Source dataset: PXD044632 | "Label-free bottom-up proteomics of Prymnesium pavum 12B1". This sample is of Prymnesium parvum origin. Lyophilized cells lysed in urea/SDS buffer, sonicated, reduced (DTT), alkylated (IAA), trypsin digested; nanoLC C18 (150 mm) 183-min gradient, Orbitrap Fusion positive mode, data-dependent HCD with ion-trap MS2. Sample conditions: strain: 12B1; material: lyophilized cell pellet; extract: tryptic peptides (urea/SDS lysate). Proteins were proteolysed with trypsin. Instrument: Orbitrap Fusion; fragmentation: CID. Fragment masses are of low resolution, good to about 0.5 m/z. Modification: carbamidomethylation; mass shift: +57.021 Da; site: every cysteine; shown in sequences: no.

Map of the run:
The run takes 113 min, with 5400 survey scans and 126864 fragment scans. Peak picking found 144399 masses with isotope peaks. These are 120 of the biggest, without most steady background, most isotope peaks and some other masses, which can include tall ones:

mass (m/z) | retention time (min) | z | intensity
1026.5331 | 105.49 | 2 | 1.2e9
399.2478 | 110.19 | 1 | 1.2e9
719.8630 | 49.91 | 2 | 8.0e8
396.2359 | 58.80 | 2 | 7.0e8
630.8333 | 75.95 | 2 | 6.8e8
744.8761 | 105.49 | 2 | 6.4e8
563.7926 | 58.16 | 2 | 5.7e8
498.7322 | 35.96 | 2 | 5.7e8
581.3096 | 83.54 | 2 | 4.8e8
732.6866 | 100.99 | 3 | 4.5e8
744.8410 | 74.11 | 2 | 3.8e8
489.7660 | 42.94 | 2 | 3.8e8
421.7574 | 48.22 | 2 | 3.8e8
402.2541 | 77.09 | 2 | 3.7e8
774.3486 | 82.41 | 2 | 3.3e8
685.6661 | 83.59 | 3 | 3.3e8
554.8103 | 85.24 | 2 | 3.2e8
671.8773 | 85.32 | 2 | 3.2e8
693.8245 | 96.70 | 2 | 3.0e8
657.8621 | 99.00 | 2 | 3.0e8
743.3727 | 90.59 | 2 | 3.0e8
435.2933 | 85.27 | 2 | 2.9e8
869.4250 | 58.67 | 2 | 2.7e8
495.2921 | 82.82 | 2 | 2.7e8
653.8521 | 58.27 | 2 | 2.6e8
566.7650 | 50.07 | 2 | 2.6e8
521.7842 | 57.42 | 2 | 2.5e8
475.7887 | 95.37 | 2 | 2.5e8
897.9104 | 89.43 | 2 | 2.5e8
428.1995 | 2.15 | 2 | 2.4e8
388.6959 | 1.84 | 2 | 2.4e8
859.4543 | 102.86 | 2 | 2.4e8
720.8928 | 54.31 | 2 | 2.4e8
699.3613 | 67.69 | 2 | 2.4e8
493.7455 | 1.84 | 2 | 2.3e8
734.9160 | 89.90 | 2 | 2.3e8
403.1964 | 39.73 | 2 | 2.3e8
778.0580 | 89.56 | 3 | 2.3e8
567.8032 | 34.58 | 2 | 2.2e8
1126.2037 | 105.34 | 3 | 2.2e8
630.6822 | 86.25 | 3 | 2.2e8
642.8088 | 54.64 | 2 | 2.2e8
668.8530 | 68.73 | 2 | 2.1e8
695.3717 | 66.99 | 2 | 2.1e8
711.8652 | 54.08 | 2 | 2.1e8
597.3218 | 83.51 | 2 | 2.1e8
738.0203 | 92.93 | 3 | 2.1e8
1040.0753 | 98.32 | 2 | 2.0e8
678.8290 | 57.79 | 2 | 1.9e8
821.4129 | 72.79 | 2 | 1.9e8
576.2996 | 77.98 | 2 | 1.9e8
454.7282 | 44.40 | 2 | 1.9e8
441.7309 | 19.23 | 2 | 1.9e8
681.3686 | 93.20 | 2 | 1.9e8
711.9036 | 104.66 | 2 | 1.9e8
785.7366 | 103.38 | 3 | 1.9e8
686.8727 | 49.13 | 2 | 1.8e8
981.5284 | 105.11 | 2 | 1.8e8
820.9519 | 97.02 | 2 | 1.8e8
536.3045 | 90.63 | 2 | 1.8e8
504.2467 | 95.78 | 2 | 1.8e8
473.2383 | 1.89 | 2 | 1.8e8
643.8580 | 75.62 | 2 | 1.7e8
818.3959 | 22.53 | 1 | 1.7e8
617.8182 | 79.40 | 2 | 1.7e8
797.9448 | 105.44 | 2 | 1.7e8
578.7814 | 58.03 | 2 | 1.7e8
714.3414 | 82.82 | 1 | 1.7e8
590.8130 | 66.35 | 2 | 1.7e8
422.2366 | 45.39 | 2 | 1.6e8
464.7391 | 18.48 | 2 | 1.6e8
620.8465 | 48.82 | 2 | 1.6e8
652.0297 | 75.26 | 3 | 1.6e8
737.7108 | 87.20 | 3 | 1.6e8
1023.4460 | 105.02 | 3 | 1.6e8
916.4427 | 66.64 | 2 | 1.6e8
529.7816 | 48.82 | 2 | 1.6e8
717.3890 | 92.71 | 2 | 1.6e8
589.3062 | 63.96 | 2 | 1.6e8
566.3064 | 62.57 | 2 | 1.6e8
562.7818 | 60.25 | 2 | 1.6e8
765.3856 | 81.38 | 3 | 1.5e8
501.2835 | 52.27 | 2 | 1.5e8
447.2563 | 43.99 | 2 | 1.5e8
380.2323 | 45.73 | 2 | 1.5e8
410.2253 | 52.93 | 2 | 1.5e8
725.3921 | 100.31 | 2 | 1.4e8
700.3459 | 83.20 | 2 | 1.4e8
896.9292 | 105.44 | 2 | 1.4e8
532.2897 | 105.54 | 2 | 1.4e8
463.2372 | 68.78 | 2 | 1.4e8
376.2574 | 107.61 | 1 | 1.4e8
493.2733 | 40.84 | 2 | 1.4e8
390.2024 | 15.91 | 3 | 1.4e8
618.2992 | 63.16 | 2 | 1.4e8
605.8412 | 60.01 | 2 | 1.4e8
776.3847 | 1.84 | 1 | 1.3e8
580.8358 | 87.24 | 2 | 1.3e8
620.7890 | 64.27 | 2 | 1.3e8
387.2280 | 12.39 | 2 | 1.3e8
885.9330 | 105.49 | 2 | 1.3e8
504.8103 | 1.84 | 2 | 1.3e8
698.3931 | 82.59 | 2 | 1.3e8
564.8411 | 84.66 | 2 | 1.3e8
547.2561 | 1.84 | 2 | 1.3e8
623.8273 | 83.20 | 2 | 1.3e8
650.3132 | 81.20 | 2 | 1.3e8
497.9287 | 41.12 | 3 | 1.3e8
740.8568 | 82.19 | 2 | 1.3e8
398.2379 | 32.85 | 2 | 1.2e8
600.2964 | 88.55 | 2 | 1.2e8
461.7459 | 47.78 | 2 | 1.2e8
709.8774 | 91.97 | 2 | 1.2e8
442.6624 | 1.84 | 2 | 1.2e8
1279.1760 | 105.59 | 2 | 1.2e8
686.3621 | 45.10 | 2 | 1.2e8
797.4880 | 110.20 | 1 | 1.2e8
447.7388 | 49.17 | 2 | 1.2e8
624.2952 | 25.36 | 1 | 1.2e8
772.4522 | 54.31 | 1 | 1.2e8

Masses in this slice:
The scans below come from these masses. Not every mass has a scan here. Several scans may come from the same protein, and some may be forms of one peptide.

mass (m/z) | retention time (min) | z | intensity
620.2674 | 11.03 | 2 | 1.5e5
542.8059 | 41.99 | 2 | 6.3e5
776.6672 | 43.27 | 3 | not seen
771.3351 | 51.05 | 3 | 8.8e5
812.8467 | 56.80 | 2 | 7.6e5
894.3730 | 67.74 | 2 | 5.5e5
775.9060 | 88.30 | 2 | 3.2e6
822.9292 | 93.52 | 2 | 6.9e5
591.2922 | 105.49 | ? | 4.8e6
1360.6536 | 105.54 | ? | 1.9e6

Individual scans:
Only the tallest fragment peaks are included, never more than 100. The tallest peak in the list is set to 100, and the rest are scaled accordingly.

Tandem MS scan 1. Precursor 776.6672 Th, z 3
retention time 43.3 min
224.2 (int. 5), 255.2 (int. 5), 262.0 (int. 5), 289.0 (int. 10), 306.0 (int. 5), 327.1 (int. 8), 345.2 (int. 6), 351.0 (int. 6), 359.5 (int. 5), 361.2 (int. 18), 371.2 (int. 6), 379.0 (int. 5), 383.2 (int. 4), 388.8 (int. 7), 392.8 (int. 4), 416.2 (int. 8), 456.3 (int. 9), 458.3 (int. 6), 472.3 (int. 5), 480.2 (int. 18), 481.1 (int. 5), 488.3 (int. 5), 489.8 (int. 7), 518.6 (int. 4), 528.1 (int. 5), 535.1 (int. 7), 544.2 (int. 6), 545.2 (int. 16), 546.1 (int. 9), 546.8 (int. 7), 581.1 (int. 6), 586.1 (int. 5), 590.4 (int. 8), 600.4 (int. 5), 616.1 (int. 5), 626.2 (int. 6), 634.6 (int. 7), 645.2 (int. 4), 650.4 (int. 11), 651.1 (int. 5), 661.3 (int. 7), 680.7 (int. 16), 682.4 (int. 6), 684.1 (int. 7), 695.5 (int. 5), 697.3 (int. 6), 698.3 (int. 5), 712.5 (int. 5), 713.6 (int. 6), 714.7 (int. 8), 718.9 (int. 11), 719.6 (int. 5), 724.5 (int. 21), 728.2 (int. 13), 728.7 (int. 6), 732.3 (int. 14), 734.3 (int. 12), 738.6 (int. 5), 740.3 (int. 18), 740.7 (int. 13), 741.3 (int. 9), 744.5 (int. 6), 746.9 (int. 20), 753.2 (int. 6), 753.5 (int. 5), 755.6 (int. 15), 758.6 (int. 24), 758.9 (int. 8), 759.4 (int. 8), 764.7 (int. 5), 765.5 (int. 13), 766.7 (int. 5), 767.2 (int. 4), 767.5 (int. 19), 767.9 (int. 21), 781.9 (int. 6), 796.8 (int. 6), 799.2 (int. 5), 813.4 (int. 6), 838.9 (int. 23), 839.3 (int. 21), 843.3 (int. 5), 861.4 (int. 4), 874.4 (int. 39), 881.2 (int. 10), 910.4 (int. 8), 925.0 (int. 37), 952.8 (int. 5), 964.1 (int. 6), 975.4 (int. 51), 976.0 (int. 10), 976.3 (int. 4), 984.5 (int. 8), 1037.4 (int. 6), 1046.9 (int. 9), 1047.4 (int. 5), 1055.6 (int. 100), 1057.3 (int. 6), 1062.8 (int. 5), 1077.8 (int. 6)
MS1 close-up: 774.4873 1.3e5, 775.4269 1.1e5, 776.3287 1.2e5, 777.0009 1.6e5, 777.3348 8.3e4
Annotated peaks:
361.2 y3 +ADR
680.7 y12 2+
724.5 y13 2+ +S
838.9 y15 2+ +ND
874.4 y16 2+ +A
925.0 y17 2+ +T
975.4 y18 2+ +T
1055.6 y19 2+ +C
480.2 b4
581.1 b5 +T
881.2 b8 +AND
481.1 b4 M+1
ID: AM(+15.99)CTTANDSPQTASRPFDADR
Confidence: 99%
Source protein: 3-oxoacyl-[acyl-carrier-protein] synthase (AB1Y20_002784, A0AB34JAJ5)

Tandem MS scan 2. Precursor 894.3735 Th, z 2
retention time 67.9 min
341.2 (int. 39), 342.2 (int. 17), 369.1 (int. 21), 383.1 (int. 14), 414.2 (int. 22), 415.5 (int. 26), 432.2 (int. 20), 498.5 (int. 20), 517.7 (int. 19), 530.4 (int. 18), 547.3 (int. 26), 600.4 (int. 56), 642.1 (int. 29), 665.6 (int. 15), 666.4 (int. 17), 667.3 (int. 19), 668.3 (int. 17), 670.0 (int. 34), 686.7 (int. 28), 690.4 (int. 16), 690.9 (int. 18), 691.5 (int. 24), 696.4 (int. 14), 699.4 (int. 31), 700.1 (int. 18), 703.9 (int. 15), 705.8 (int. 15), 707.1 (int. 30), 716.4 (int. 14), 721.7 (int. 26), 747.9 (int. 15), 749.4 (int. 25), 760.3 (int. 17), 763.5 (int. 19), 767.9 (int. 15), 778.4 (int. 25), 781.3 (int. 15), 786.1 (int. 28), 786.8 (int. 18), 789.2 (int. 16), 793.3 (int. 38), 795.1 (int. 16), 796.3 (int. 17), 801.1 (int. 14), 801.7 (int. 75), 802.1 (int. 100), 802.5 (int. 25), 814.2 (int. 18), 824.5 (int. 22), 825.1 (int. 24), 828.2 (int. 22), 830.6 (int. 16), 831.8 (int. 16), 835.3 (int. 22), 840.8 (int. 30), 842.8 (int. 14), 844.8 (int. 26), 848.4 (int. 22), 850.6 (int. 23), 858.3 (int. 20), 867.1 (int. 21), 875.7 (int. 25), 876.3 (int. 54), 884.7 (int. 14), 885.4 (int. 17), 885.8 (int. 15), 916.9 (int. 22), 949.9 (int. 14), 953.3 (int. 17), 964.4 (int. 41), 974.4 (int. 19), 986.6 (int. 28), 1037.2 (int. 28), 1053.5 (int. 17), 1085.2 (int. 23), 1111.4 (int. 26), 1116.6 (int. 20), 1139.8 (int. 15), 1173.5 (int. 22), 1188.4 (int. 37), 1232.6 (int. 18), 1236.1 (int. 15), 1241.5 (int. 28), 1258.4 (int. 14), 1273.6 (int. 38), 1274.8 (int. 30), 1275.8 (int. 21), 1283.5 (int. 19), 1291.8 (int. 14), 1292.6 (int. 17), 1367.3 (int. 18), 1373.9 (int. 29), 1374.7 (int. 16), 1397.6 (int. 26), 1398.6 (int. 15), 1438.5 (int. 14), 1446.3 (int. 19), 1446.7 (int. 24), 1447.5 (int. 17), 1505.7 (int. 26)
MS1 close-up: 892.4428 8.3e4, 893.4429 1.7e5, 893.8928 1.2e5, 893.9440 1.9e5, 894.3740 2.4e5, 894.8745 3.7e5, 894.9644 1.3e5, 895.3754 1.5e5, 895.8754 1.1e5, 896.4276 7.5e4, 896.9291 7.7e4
Annotated peaks:
547.3 y5
707.1 y6 +C
835.3 y7 +Q
964.4 y8 +E
1111.4 y9 +F
1258.4 y10 +F
1505.7 y12 +SC
802.1 y13 2+ +P
824.5 b7
953.3 b8 +E
1241.5 b10 +QC
885.4 prec-H2O 2+
ID: ANPSCFFEQCGQQSK
Confidence: 90%
Source protein: VDE lipocalin domain-containing protein (AB1Y20_002003, A0AB34J7T9)

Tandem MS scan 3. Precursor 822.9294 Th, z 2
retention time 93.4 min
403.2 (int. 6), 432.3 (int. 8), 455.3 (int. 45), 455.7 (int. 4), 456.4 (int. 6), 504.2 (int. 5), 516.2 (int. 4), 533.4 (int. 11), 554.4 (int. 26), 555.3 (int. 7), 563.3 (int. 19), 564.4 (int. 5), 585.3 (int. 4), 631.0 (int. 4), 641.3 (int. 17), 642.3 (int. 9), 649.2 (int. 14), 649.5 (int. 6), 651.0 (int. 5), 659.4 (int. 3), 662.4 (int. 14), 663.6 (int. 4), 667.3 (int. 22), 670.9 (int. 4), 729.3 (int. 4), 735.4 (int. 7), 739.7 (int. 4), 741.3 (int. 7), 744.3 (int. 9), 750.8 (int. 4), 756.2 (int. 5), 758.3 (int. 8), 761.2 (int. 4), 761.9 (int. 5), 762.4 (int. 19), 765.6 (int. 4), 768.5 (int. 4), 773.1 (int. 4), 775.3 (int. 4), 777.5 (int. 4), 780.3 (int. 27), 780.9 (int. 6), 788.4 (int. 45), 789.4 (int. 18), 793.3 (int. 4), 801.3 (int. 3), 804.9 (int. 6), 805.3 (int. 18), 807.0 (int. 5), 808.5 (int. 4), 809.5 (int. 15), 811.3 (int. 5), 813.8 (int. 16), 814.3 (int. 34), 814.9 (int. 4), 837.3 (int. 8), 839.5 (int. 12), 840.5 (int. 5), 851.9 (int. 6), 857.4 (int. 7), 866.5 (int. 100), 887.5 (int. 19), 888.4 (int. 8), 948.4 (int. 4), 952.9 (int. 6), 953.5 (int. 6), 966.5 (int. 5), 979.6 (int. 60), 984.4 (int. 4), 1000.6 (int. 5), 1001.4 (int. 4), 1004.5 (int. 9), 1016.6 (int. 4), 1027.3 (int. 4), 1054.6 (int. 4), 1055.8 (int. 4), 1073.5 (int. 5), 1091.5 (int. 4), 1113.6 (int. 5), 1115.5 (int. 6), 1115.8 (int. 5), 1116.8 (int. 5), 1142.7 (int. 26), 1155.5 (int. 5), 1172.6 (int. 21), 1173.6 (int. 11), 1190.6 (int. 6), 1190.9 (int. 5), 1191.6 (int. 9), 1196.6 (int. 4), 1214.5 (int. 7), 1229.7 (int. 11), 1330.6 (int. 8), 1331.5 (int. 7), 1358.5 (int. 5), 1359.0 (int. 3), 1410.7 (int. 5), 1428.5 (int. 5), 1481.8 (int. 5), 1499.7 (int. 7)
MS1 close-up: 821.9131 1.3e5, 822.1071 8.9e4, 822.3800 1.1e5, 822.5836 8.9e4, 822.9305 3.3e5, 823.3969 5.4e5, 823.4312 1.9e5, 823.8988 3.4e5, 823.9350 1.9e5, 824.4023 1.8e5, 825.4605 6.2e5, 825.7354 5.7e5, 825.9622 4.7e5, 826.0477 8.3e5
Annotated peaks:
455.3 y4
554.4 y5 +V
641.3 y6 +S
788.4 y7 +F
887.5 y8 +V
1000.6 y9 +L
1229.7 y11 +ND
758.3 b8
857.4 b9 +V
1004.5 b10 +F
1091.5 b11 +S
1190.6 b12 +V
741.3 b8-NH3
839.5 b9-H2O
1073.5 b11-H2O
1172.6 b12-H2O
1481.8 b15-NH3
814.3 prec-H2O 2+
555.3 y5 M+1
642.3 y6 M+1
789.4 y7 M+1
888.4 y8 M+1
1001.4 y9 M+1
ID: SGGLTNDLVFSVPNPK
Confidence: 99%
Source protein: VDE lipocalin domain-containing protein (AB1Y20_002003, A0AB34J7T9)

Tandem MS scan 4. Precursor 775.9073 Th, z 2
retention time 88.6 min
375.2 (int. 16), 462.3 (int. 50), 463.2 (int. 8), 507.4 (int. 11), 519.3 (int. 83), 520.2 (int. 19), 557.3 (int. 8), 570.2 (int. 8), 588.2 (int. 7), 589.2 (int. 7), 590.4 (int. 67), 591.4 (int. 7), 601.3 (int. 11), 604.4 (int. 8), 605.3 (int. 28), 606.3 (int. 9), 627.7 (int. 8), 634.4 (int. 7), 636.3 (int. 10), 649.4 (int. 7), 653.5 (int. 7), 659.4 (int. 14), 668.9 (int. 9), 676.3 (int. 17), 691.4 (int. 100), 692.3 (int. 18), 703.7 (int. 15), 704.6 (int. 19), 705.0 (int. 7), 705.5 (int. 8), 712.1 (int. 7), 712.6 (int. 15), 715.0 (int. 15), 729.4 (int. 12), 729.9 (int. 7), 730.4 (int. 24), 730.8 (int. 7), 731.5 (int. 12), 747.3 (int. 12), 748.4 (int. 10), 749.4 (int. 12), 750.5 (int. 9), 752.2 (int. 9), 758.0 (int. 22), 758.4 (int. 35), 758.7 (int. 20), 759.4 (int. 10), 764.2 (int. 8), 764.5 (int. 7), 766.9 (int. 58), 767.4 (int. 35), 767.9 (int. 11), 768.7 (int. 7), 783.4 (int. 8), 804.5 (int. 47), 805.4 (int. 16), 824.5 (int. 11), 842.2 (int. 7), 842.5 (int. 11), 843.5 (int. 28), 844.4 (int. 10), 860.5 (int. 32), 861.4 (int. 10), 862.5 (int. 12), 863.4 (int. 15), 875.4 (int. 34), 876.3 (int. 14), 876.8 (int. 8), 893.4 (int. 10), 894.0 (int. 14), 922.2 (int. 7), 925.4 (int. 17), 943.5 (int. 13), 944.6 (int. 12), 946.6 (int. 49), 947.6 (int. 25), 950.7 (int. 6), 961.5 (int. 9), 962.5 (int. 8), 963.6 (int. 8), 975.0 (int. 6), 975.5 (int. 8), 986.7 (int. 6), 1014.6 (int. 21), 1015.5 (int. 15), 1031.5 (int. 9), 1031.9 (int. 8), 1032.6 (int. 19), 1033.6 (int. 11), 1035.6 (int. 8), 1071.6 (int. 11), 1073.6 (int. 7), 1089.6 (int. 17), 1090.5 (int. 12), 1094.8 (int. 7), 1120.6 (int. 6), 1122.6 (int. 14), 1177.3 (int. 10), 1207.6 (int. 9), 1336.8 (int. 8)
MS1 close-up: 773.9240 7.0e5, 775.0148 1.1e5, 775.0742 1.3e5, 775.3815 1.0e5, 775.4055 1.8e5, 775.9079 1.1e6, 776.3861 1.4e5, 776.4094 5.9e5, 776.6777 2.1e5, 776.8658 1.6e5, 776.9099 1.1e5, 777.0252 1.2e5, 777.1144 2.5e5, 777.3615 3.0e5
Annotated peaks:
375.2 y3 +TVR
462.3 y4 +S
519.3 y5 +G
590.4 y6 +A
691.4 y7 +T
804.5 y8 +L
875.4 y9 +A
946.6 y10 +A
1207.6 y12 +NF
604.4 y12 2+
1336.8 y13 +E
668.9 y13 2+
605.3 b5
676.3 b6 +A
747.3 b7 +A
860.5 b8 +L
961.5 b9 +T
1032.6 b10 +A
1089.6 b11 +G
588.2 b5-NH3
659.4 b6-NH3
729.4 b7-H2O
730.4 b7-NH3
842.5 b8-H2O
843.5 b8-NH3
943.5 b9-H2O
1014.6 b10-H2O
1071.6 b11-H2O
766.9 prec-H2O 2+
463.2 y4 M+1
520.2 y5 M+1
591.4 y6 M+1
606.3 b5 M+1
692.3 y7 M+1
805.4 y8 M+1
844.4 b8-NH3 M+1
861.4 b8 M+1
876.3 y9 M+1
947.6 y10 M+1
1033.6 b10 M+1
1090.5 b11 M+1
ID: TLENFAALTAGSTVR
Confidence: 99%
Source protein: Ubiquitin fusion degradation protein 1 homolog (AB1Y20_009155, A0AB34K4V5)

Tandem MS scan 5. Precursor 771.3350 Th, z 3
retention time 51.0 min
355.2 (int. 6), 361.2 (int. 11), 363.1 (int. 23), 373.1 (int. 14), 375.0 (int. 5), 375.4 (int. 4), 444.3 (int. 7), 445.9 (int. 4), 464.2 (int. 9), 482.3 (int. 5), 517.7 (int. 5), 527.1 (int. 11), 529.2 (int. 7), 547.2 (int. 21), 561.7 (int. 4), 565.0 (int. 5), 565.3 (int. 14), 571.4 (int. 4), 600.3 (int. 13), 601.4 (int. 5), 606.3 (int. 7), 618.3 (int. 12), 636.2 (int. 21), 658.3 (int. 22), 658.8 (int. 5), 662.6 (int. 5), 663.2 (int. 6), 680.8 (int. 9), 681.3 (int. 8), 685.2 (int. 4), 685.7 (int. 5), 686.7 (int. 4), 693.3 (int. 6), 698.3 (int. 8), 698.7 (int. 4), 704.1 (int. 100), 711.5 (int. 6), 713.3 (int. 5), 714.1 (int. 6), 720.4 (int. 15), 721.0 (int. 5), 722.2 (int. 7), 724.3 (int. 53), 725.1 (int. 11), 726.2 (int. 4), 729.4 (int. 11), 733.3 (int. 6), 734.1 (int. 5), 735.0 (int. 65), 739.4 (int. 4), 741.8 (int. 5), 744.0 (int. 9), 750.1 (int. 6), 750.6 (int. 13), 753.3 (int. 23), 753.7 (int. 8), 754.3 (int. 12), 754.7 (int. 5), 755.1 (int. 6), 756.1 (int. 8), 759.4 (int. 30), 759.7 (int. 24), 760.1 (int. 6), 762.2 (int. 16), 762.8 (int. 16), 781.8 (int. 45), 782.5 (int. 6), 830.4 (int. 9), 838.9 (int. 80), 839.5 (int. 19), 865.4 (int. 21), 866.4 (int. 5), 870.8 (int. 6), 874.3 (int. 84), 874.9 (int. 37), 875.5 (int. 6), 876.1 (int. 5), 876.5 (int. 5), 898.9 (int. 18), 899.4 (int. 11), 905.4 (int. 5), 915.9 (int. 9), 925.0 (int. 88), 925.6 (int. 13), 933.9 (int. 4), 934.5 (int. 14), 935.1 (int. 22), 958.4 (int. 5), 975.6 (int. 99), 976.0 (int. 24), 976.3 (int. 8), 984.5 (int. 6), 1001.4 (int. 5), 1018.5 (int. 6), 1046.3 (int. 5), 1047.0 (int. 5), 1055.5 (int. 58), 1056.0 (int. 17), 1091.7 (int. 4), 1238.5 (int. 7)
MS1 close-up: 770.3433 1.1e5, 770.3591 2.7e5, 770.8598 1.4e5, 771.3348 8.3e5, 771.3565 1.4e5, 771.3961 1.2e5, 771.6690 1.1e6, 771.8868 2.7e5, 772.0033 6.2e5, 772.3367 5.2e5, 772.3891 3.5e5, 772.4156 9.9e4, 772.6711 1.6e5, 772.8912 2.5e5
Relative to scan 1, this peptide measures about 16.00 Da lighter. The peaks in common include that scan's y3, y12 2+, y13 2+, y15 2+, y16 2+, y17 2+, y18 2+ and y19 2+. Shifted by that mass: that scan's b4 to 464.2, b5 to 565.3, b8 to 865.4.
Annotated peaks:
361.2 y3 +ADR
720.4 y6 +PFD
680.8 y12 2+
724.3 y13 2+ +S
781.8 y14 2+ +D
838.9 y15 2+ +N
874.3 y16 2+ +A
925.0 y17 2+ +T
975.6 y18 2+ +T
1055.5 y19 2+ +C
704.1 y19 3+
363.1 b3 +AMC
464.2 b4 +T
565.3 b5 +T
636.2 b6 +A
865.4 b8 +ND
547.2 b5-H2O
618.3 b6-H2O
866.4 b8 M+1
ID: AMCTTANDSPQTASRPFDADR
Confidence: 99%
Source protein: 3-oxoacyl-[acyl-carrier-protein] synthase (AB1Y20_002784, A0AB34JAJ5)

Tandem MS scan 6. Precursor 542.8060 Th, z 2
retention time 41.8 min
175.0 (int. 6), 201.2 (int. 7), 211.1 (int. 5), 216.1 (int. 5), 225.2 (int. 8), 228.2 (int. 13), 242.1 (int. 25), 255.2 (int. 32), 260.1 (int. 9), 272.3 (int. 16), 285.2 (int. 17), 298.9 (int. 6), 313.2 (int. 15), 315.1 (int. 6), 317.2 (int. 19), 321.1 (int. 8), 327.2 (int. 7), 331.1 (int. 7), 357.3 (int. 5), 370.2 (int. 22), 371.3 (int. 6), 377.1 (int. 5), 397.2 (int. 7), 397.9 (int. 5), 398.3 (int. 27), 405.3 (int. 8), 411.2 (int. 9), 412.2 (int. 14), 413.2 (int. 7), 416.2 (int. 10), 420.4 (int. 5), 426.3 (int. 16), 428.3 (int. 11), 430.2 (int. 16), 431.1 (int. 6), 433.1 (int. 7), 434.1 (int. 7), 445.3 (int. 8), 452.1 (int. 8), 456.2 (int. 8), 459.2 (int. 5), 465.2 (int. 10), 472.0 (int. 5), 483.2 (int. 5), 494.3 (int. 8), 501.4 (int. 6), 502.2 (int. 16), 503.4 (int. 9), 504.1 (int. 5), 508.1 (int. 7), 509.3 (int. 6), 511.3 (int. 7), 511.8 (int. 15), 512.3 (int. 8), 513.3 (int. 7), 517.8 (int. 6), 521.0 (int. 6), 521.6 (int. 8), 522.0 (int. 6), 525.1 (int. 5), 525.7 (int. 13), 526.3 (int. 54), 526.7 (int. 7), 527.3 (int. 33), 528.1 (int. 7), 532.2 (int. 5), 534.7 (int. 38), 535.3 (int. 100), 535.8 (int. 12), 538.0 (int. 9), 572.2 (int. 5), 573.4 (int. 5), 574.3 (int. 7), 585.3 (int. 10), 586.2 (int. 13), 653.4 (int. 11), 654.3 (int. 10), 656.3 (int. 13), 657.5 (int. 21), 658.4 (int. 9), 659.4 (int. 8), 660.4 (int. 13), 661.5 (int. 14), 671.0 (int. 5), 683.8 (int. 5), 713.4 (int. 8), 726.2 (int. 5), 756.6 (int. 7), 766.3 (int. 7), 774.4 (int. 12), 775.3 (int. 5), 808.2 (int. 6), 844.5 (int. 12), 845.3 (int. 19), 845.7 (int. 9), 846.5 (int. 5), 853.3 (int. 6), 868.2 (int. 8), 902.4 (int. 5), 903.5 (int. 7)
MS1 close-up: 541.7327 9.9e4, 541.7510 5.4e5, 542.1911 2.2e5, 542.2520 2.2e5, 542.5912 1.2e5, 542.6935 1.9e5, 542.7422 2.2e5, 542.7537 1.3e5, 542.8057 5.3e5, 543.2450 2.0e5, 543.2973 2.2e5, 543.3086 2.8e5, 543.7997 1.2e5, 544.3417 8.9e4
Annotated peaks: none made
ID: unknown

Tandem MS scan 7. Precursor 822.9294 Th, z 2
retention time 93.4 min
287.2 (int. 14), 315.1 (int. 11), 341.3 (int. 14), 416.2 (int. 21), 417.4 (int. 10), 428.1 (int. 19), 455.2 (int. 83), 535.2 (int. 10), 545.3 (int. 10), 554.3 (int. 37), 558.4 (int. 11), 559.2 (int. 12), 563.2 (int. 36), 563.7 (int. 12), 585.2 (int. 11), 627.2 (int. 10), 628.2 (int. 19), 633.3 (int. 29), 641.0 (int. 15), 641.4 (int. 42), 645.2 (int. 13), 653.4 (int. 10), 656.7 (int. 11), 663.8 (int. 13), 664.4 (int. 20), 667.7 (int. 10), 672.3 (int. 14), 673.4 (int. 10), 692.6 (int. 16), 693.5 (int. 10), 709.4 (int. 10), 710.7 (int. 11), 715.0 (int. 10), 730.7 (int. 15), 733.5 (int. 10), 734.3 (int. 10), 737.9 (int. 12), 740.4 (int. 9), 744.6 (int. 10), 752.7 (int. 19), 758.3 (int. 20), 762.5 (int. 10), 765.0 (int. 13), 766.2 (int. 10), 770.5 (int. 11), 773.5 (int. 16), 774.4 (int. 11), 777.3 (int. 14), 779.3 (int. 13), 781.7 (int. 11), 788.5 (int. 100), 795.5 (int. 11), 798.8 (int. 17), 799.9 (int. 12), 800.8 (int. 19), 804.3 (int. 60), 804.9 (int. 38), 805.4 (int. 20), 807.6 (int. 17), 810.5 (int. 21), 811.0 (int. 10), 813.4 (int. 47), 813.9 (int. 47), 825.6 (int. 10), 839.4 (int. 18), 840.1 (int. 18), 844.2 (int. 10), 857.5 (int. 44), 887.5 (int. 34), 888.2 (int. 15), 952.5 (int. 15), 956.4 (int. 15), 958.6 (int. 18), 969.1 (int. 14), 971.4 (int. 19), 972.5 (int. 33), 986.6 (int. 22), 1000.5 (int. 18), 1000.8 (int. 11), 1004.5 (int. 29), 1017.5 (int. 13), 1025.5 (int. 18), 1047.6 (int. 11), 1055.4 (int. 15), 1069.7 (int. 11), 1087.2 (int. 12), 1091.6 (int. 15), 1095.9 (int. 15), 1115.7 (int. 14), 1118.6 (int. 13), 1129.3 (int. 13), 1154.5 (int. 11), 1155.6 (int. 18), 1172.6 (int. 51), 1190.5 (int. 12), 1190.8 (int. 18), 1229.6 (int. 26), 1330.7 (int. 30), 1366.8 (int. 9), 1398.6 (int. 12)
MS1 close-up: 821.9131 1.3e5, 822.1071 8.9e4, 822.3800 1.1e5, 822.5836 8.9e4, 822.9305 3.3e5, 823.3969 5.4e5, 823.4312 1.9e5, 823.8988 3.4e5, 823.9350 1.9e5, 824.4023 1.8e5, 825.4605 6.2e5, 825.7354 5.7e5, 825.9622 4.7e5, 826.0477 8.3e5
The same precursor as scan 3 and at about the same time. Shared peaks include that scan's b11, y4, y5, y6, y7, y8, y9 and y11.
Annotated peaks:
455.2 y4
554.3 y5 +V
641.4 y6 +S
788.5 y7 +F
887.5 y8 +V
1000.5 y9 +L
1115.7 y10 +D
558.4 y10 2+
1229.6 y11 +N
1330.7 y12 +T
315.1 b4
416.2 b5 +T
645.2 b7 +ND
758.3 b8 +L
857.5 b9 +V
1004.5 b10 +F
1091.6 b11 +S
627.2 b7-H2O
628.2 b7-NH3
740.4 b8-H2O
839.4 b9-H2O
986.6 b10-H2O
1172.6 b12-H2O
287.2 a4
770.5 y7-H2O or y15-H2O 2+
813.9 prec-H2O 2+
ID: SGGLTNDLVFSVPNPK
Confidence: 99%
Source protein: VDE lipocalin domain-containing protein (AB1Y20_002003, A0AB34J7T9)

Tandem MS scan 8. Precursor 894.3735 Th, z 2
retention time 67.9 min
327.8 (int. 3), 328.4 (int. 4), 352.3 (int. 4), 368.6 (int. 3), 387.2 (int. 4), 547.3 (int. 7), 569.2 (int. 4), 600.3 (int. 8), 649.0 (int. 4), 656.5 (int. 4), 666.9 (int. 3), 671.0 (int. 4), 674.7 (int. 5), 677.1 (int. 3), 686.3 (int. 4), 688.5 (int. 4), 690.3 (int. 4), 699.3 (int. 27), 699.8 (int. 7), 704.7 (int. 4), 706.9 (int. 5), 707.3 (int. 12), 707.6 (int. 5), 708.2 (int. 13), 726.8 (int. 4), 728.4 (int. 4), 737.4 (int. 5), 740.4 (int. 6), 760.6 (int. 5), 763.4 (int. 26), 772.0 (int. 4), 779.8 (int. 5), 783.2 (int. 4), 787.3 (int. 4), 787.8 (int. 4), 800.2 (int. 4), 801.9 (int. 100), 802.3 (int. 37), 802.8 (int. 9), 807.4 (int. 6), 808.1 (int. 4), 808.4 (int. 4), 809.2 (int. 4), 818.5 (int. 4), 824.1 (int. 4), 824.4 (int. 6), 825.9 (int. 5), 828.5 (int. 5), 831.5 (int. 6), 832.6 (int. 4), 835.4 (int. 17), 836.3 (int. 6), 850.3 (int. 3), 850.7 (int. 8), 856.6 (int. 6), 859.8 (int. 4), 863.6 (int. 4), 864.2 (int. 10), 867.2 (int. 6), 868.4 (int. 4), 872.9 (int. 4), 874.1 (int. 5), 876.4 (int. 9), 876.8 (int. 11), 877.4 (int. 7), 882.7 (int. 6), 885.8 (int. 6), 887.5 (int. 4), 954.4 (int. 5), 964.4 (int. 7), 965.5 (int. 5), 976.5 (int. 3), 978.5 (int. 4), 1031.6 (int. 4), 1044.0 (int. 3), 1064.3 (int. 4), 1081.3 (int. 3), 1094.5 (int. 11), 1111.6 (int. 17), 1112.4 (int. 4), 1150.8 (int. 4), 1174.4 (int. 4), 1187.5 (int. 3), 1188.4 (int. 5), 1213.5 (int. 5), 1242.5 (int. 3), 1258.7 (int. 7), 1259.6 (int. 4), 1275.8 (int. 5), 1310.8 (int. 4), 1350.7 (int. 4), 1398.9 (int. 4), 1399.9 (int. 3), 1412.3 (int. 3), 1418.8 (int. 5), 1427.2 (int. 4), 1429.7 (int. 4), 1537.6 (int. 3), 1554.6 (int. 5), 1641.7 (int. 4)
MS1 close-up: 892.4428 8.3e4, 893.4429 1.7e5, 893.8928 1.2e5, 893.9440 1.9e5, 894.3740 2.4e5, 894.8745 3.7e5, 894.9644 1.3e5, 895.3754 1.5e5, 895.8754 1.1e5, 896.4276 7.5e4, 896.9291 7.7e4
The same precursor as scan 2 and at about the same time. Shared peaks include that scan's b7, y5, y6, y7, y8, y9, y10 and y13 2+.
Annotated peaks:
547.3 y5
707.3 y6 +C
835.4 y7 +Q
964.4 y8 +E
1111.6 y9 +F
1258.7 y10 +F
801.9 y13 2+ +PSC
824.4 b7
1081.3 b9 +EQ
1554.6 b13
1641.7 b14 +S
690.3 y6-NH3
1094.5 y9-NH3
352.3 b4-H2O
807.4 b7-NH3
1537.6 b13-NH3
836.3 y7 M+1
965.5 y8 M+1
1112.4 y9 M+1
1259.6 y10 M+1
ID: ANPSCFFEQCGQQSK
Confidence: 99%
Source protein: VDE lipocalin domain-containing protein (AB1Y20_002003, A0AB34J7T9)

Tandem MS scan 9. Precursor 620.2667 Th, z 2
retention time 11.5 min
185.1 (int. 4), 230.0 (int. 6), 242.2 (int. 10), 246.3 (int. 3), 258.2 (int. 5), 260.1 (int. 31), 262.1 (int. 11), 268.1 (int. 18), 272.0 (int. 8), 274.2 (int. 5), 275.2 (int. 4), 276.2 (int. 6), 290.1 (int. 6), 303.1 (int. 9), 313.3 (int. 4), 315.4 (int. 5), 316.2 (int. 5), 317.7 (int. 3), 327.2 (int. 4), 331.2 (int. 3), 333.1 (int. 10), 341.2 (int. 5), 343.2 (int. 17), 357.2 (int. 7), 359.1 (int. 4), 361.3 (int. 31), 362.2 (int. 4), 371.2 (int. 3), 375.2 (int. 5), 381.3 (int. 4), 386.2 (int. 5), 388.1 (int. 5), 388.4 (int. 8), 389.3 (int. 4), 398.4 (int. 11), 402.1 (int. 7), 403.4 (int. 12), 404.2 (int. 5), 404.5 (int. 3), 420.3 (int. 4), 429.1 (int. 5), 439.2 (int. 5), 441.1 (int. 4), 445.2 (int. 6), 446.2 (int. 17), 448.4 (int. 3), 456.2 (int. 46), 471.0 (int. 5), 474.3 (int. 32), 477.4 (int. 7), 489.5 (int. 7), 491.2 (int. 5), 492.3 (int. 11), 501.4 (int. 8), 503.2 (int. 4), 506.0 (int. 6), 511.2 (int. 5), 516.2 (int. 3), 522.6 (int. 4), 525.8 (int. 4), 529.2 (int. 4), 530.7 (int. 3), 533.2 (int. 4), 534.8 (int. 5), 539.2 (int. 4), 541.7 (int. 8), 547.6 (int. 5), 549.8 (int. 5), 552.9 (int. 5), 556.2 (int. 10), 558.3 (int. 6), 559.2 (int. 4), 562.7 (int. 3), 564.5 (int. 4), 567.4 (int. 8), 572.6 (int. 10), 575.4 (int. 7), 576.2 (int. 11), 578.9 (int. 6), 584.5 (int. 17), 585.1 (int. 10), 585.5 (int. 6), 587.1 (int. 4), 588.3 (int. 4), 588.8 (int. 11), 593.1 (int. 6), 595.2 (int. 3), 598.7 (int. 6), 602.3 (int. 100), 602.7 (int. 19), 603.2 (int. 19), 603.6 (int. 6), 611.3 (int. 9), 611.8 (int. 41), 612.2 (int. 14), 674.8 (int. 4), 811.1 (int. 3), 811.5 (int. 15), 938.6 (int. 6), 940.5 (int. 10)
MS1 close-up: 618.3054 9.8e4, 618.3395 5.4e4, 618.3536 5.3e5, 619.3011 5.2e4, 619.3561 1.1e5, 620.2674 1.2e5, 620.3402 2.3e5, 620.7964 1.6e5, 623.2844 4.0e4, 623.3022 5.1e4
Annotated peaks: none made
ID: no reliable match

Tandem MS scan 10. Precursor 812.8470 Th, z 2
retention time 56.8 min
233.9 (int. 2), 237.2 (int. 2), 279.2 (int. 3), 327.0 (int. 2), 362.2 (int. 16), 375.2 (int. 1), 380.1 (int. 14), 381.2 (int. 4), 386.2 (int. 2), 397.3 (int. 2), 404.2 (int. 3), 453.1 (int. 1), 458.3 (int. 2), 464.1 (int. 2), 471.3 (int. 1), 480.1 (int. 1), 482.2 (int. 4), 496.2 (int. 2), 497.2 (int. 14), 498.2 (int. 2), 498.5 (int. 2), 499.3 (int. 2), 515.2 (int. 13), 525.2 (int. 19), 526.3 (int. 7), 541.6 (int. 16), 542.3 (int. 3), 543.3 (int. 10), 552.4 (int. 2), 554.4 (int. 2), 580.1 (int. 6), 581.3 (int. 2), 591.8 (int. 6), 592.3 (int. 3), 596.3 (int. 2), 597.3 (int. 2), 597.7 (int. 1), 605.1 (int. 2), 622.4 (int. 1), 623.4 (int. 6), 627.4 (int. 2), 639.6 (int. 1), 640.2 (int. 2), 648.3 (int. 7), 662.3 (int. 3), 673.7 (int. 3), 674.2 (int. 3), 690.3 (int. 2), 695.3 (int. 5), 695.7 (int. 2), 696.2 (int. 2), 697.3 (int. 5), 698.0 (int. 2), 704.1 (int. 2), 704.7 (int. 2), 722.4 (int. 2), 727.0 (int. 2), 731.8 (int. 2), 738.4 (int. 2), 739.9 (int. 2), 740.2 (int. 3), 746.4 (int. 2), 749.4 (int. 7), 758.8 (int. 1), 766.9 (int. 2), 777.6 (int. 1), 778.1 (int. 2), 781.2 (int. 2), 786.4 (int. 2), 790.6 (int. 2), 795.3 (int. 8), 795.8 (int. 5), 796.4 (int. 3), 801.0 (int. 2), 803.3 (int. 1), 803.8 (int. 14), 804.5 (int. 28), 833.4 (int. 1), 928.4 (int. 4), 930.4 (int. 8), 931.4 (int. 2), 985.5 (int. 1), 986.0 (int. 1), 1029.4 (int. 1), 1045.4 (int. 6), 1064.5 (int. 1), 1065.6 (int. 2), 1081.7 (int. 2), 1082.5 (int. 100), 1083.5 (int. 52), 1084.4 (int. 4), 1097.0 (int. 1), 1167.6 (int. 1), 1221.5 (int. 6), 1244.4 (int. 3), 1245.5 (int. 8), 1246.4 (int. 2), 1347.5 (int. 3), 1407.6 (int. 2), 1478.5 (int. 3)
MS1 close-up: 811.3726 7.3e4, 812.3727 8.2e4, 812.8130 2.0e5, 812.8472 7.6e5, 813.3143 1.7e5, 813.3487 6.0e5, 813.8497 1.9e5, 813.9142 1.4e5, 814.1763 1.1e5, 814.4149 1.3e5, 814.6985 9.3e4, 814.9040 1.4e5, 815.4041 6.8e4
Annotated peaks:
381.2 y3 +FSK
482.2 y4 +T
596.3 y5 +N
697.3 y6 +T
1082.5 y9 +PCQ
541.6 y9 2+
1245.5 y10 +Y
279.2 b2 +YD
380.1 b3 +T
543.3 b4 +Y
928.4 b7 +PCQ
1244.4 b10 +TNT
1478.5 b12 +FS
1065.6 y9-NH3
362.2 b3-H2O
525.2 b4-H2O
515.2 a4
803.8 prec-H2O 2+
526.3 b4-H2O M+1
1083.5 y9 M+1
1246.4 y10 M+1
ID: YDTYPCQTNTFSK
Confidence: 99%
Source protein: VDE lipocalin domain-containing protein (AB1Y20_002003, A0AB34J7T9)

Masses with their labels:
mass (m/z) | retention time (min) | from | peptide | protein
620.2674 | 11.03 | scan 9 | unlabelled | -
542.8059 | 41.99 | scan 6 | unlabelled | -
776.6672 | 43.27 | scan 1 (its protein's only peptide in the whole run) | AM(+15.99)CTTANDSPQTASRPFDADR | 3-oxoacyl-[acyl-carrier-protein] synthase (A0AB34JAJ5) (rests on one peptide)
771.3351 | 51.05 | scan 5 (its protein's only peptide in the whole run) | AMCTTANDSPQTASRPFDADR | 3-oxoacyl-[acyl-carrier-protein] synthase (A0AB34JAJ5) (rests on one peptide)
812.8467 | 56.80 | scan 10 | YDTYPCQTNTFSK | VDE lipocalin domain-containing protein (A0AB34J7T9)
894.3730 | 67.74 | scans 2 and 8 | ANPSCFFEQCGQQSK | VDE lipocalin domain-containing protein (A0AB34J7T9)
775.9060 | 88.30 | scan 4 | TLENFAALTAGSTVR | Ubiquitin fusion degradation protein 1 homolog (A0AB34K4V5)
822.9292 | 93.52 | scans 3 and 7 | SGGLTNDLVFSVPNPK | VDE lipocalin domain-containing protein (A0AB34J7T9)
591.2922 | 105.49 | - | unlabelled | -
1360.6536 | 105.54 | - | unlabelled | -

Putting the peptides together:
- Scans 2, 3, 7, 8 and 10: 3 peptides of VDE lipocalin domain-containing protein (AB1Y20_002003, A0AB34J7T9). These scans cover residues 91-105, 197-209 and 212-227 of its 382 residues.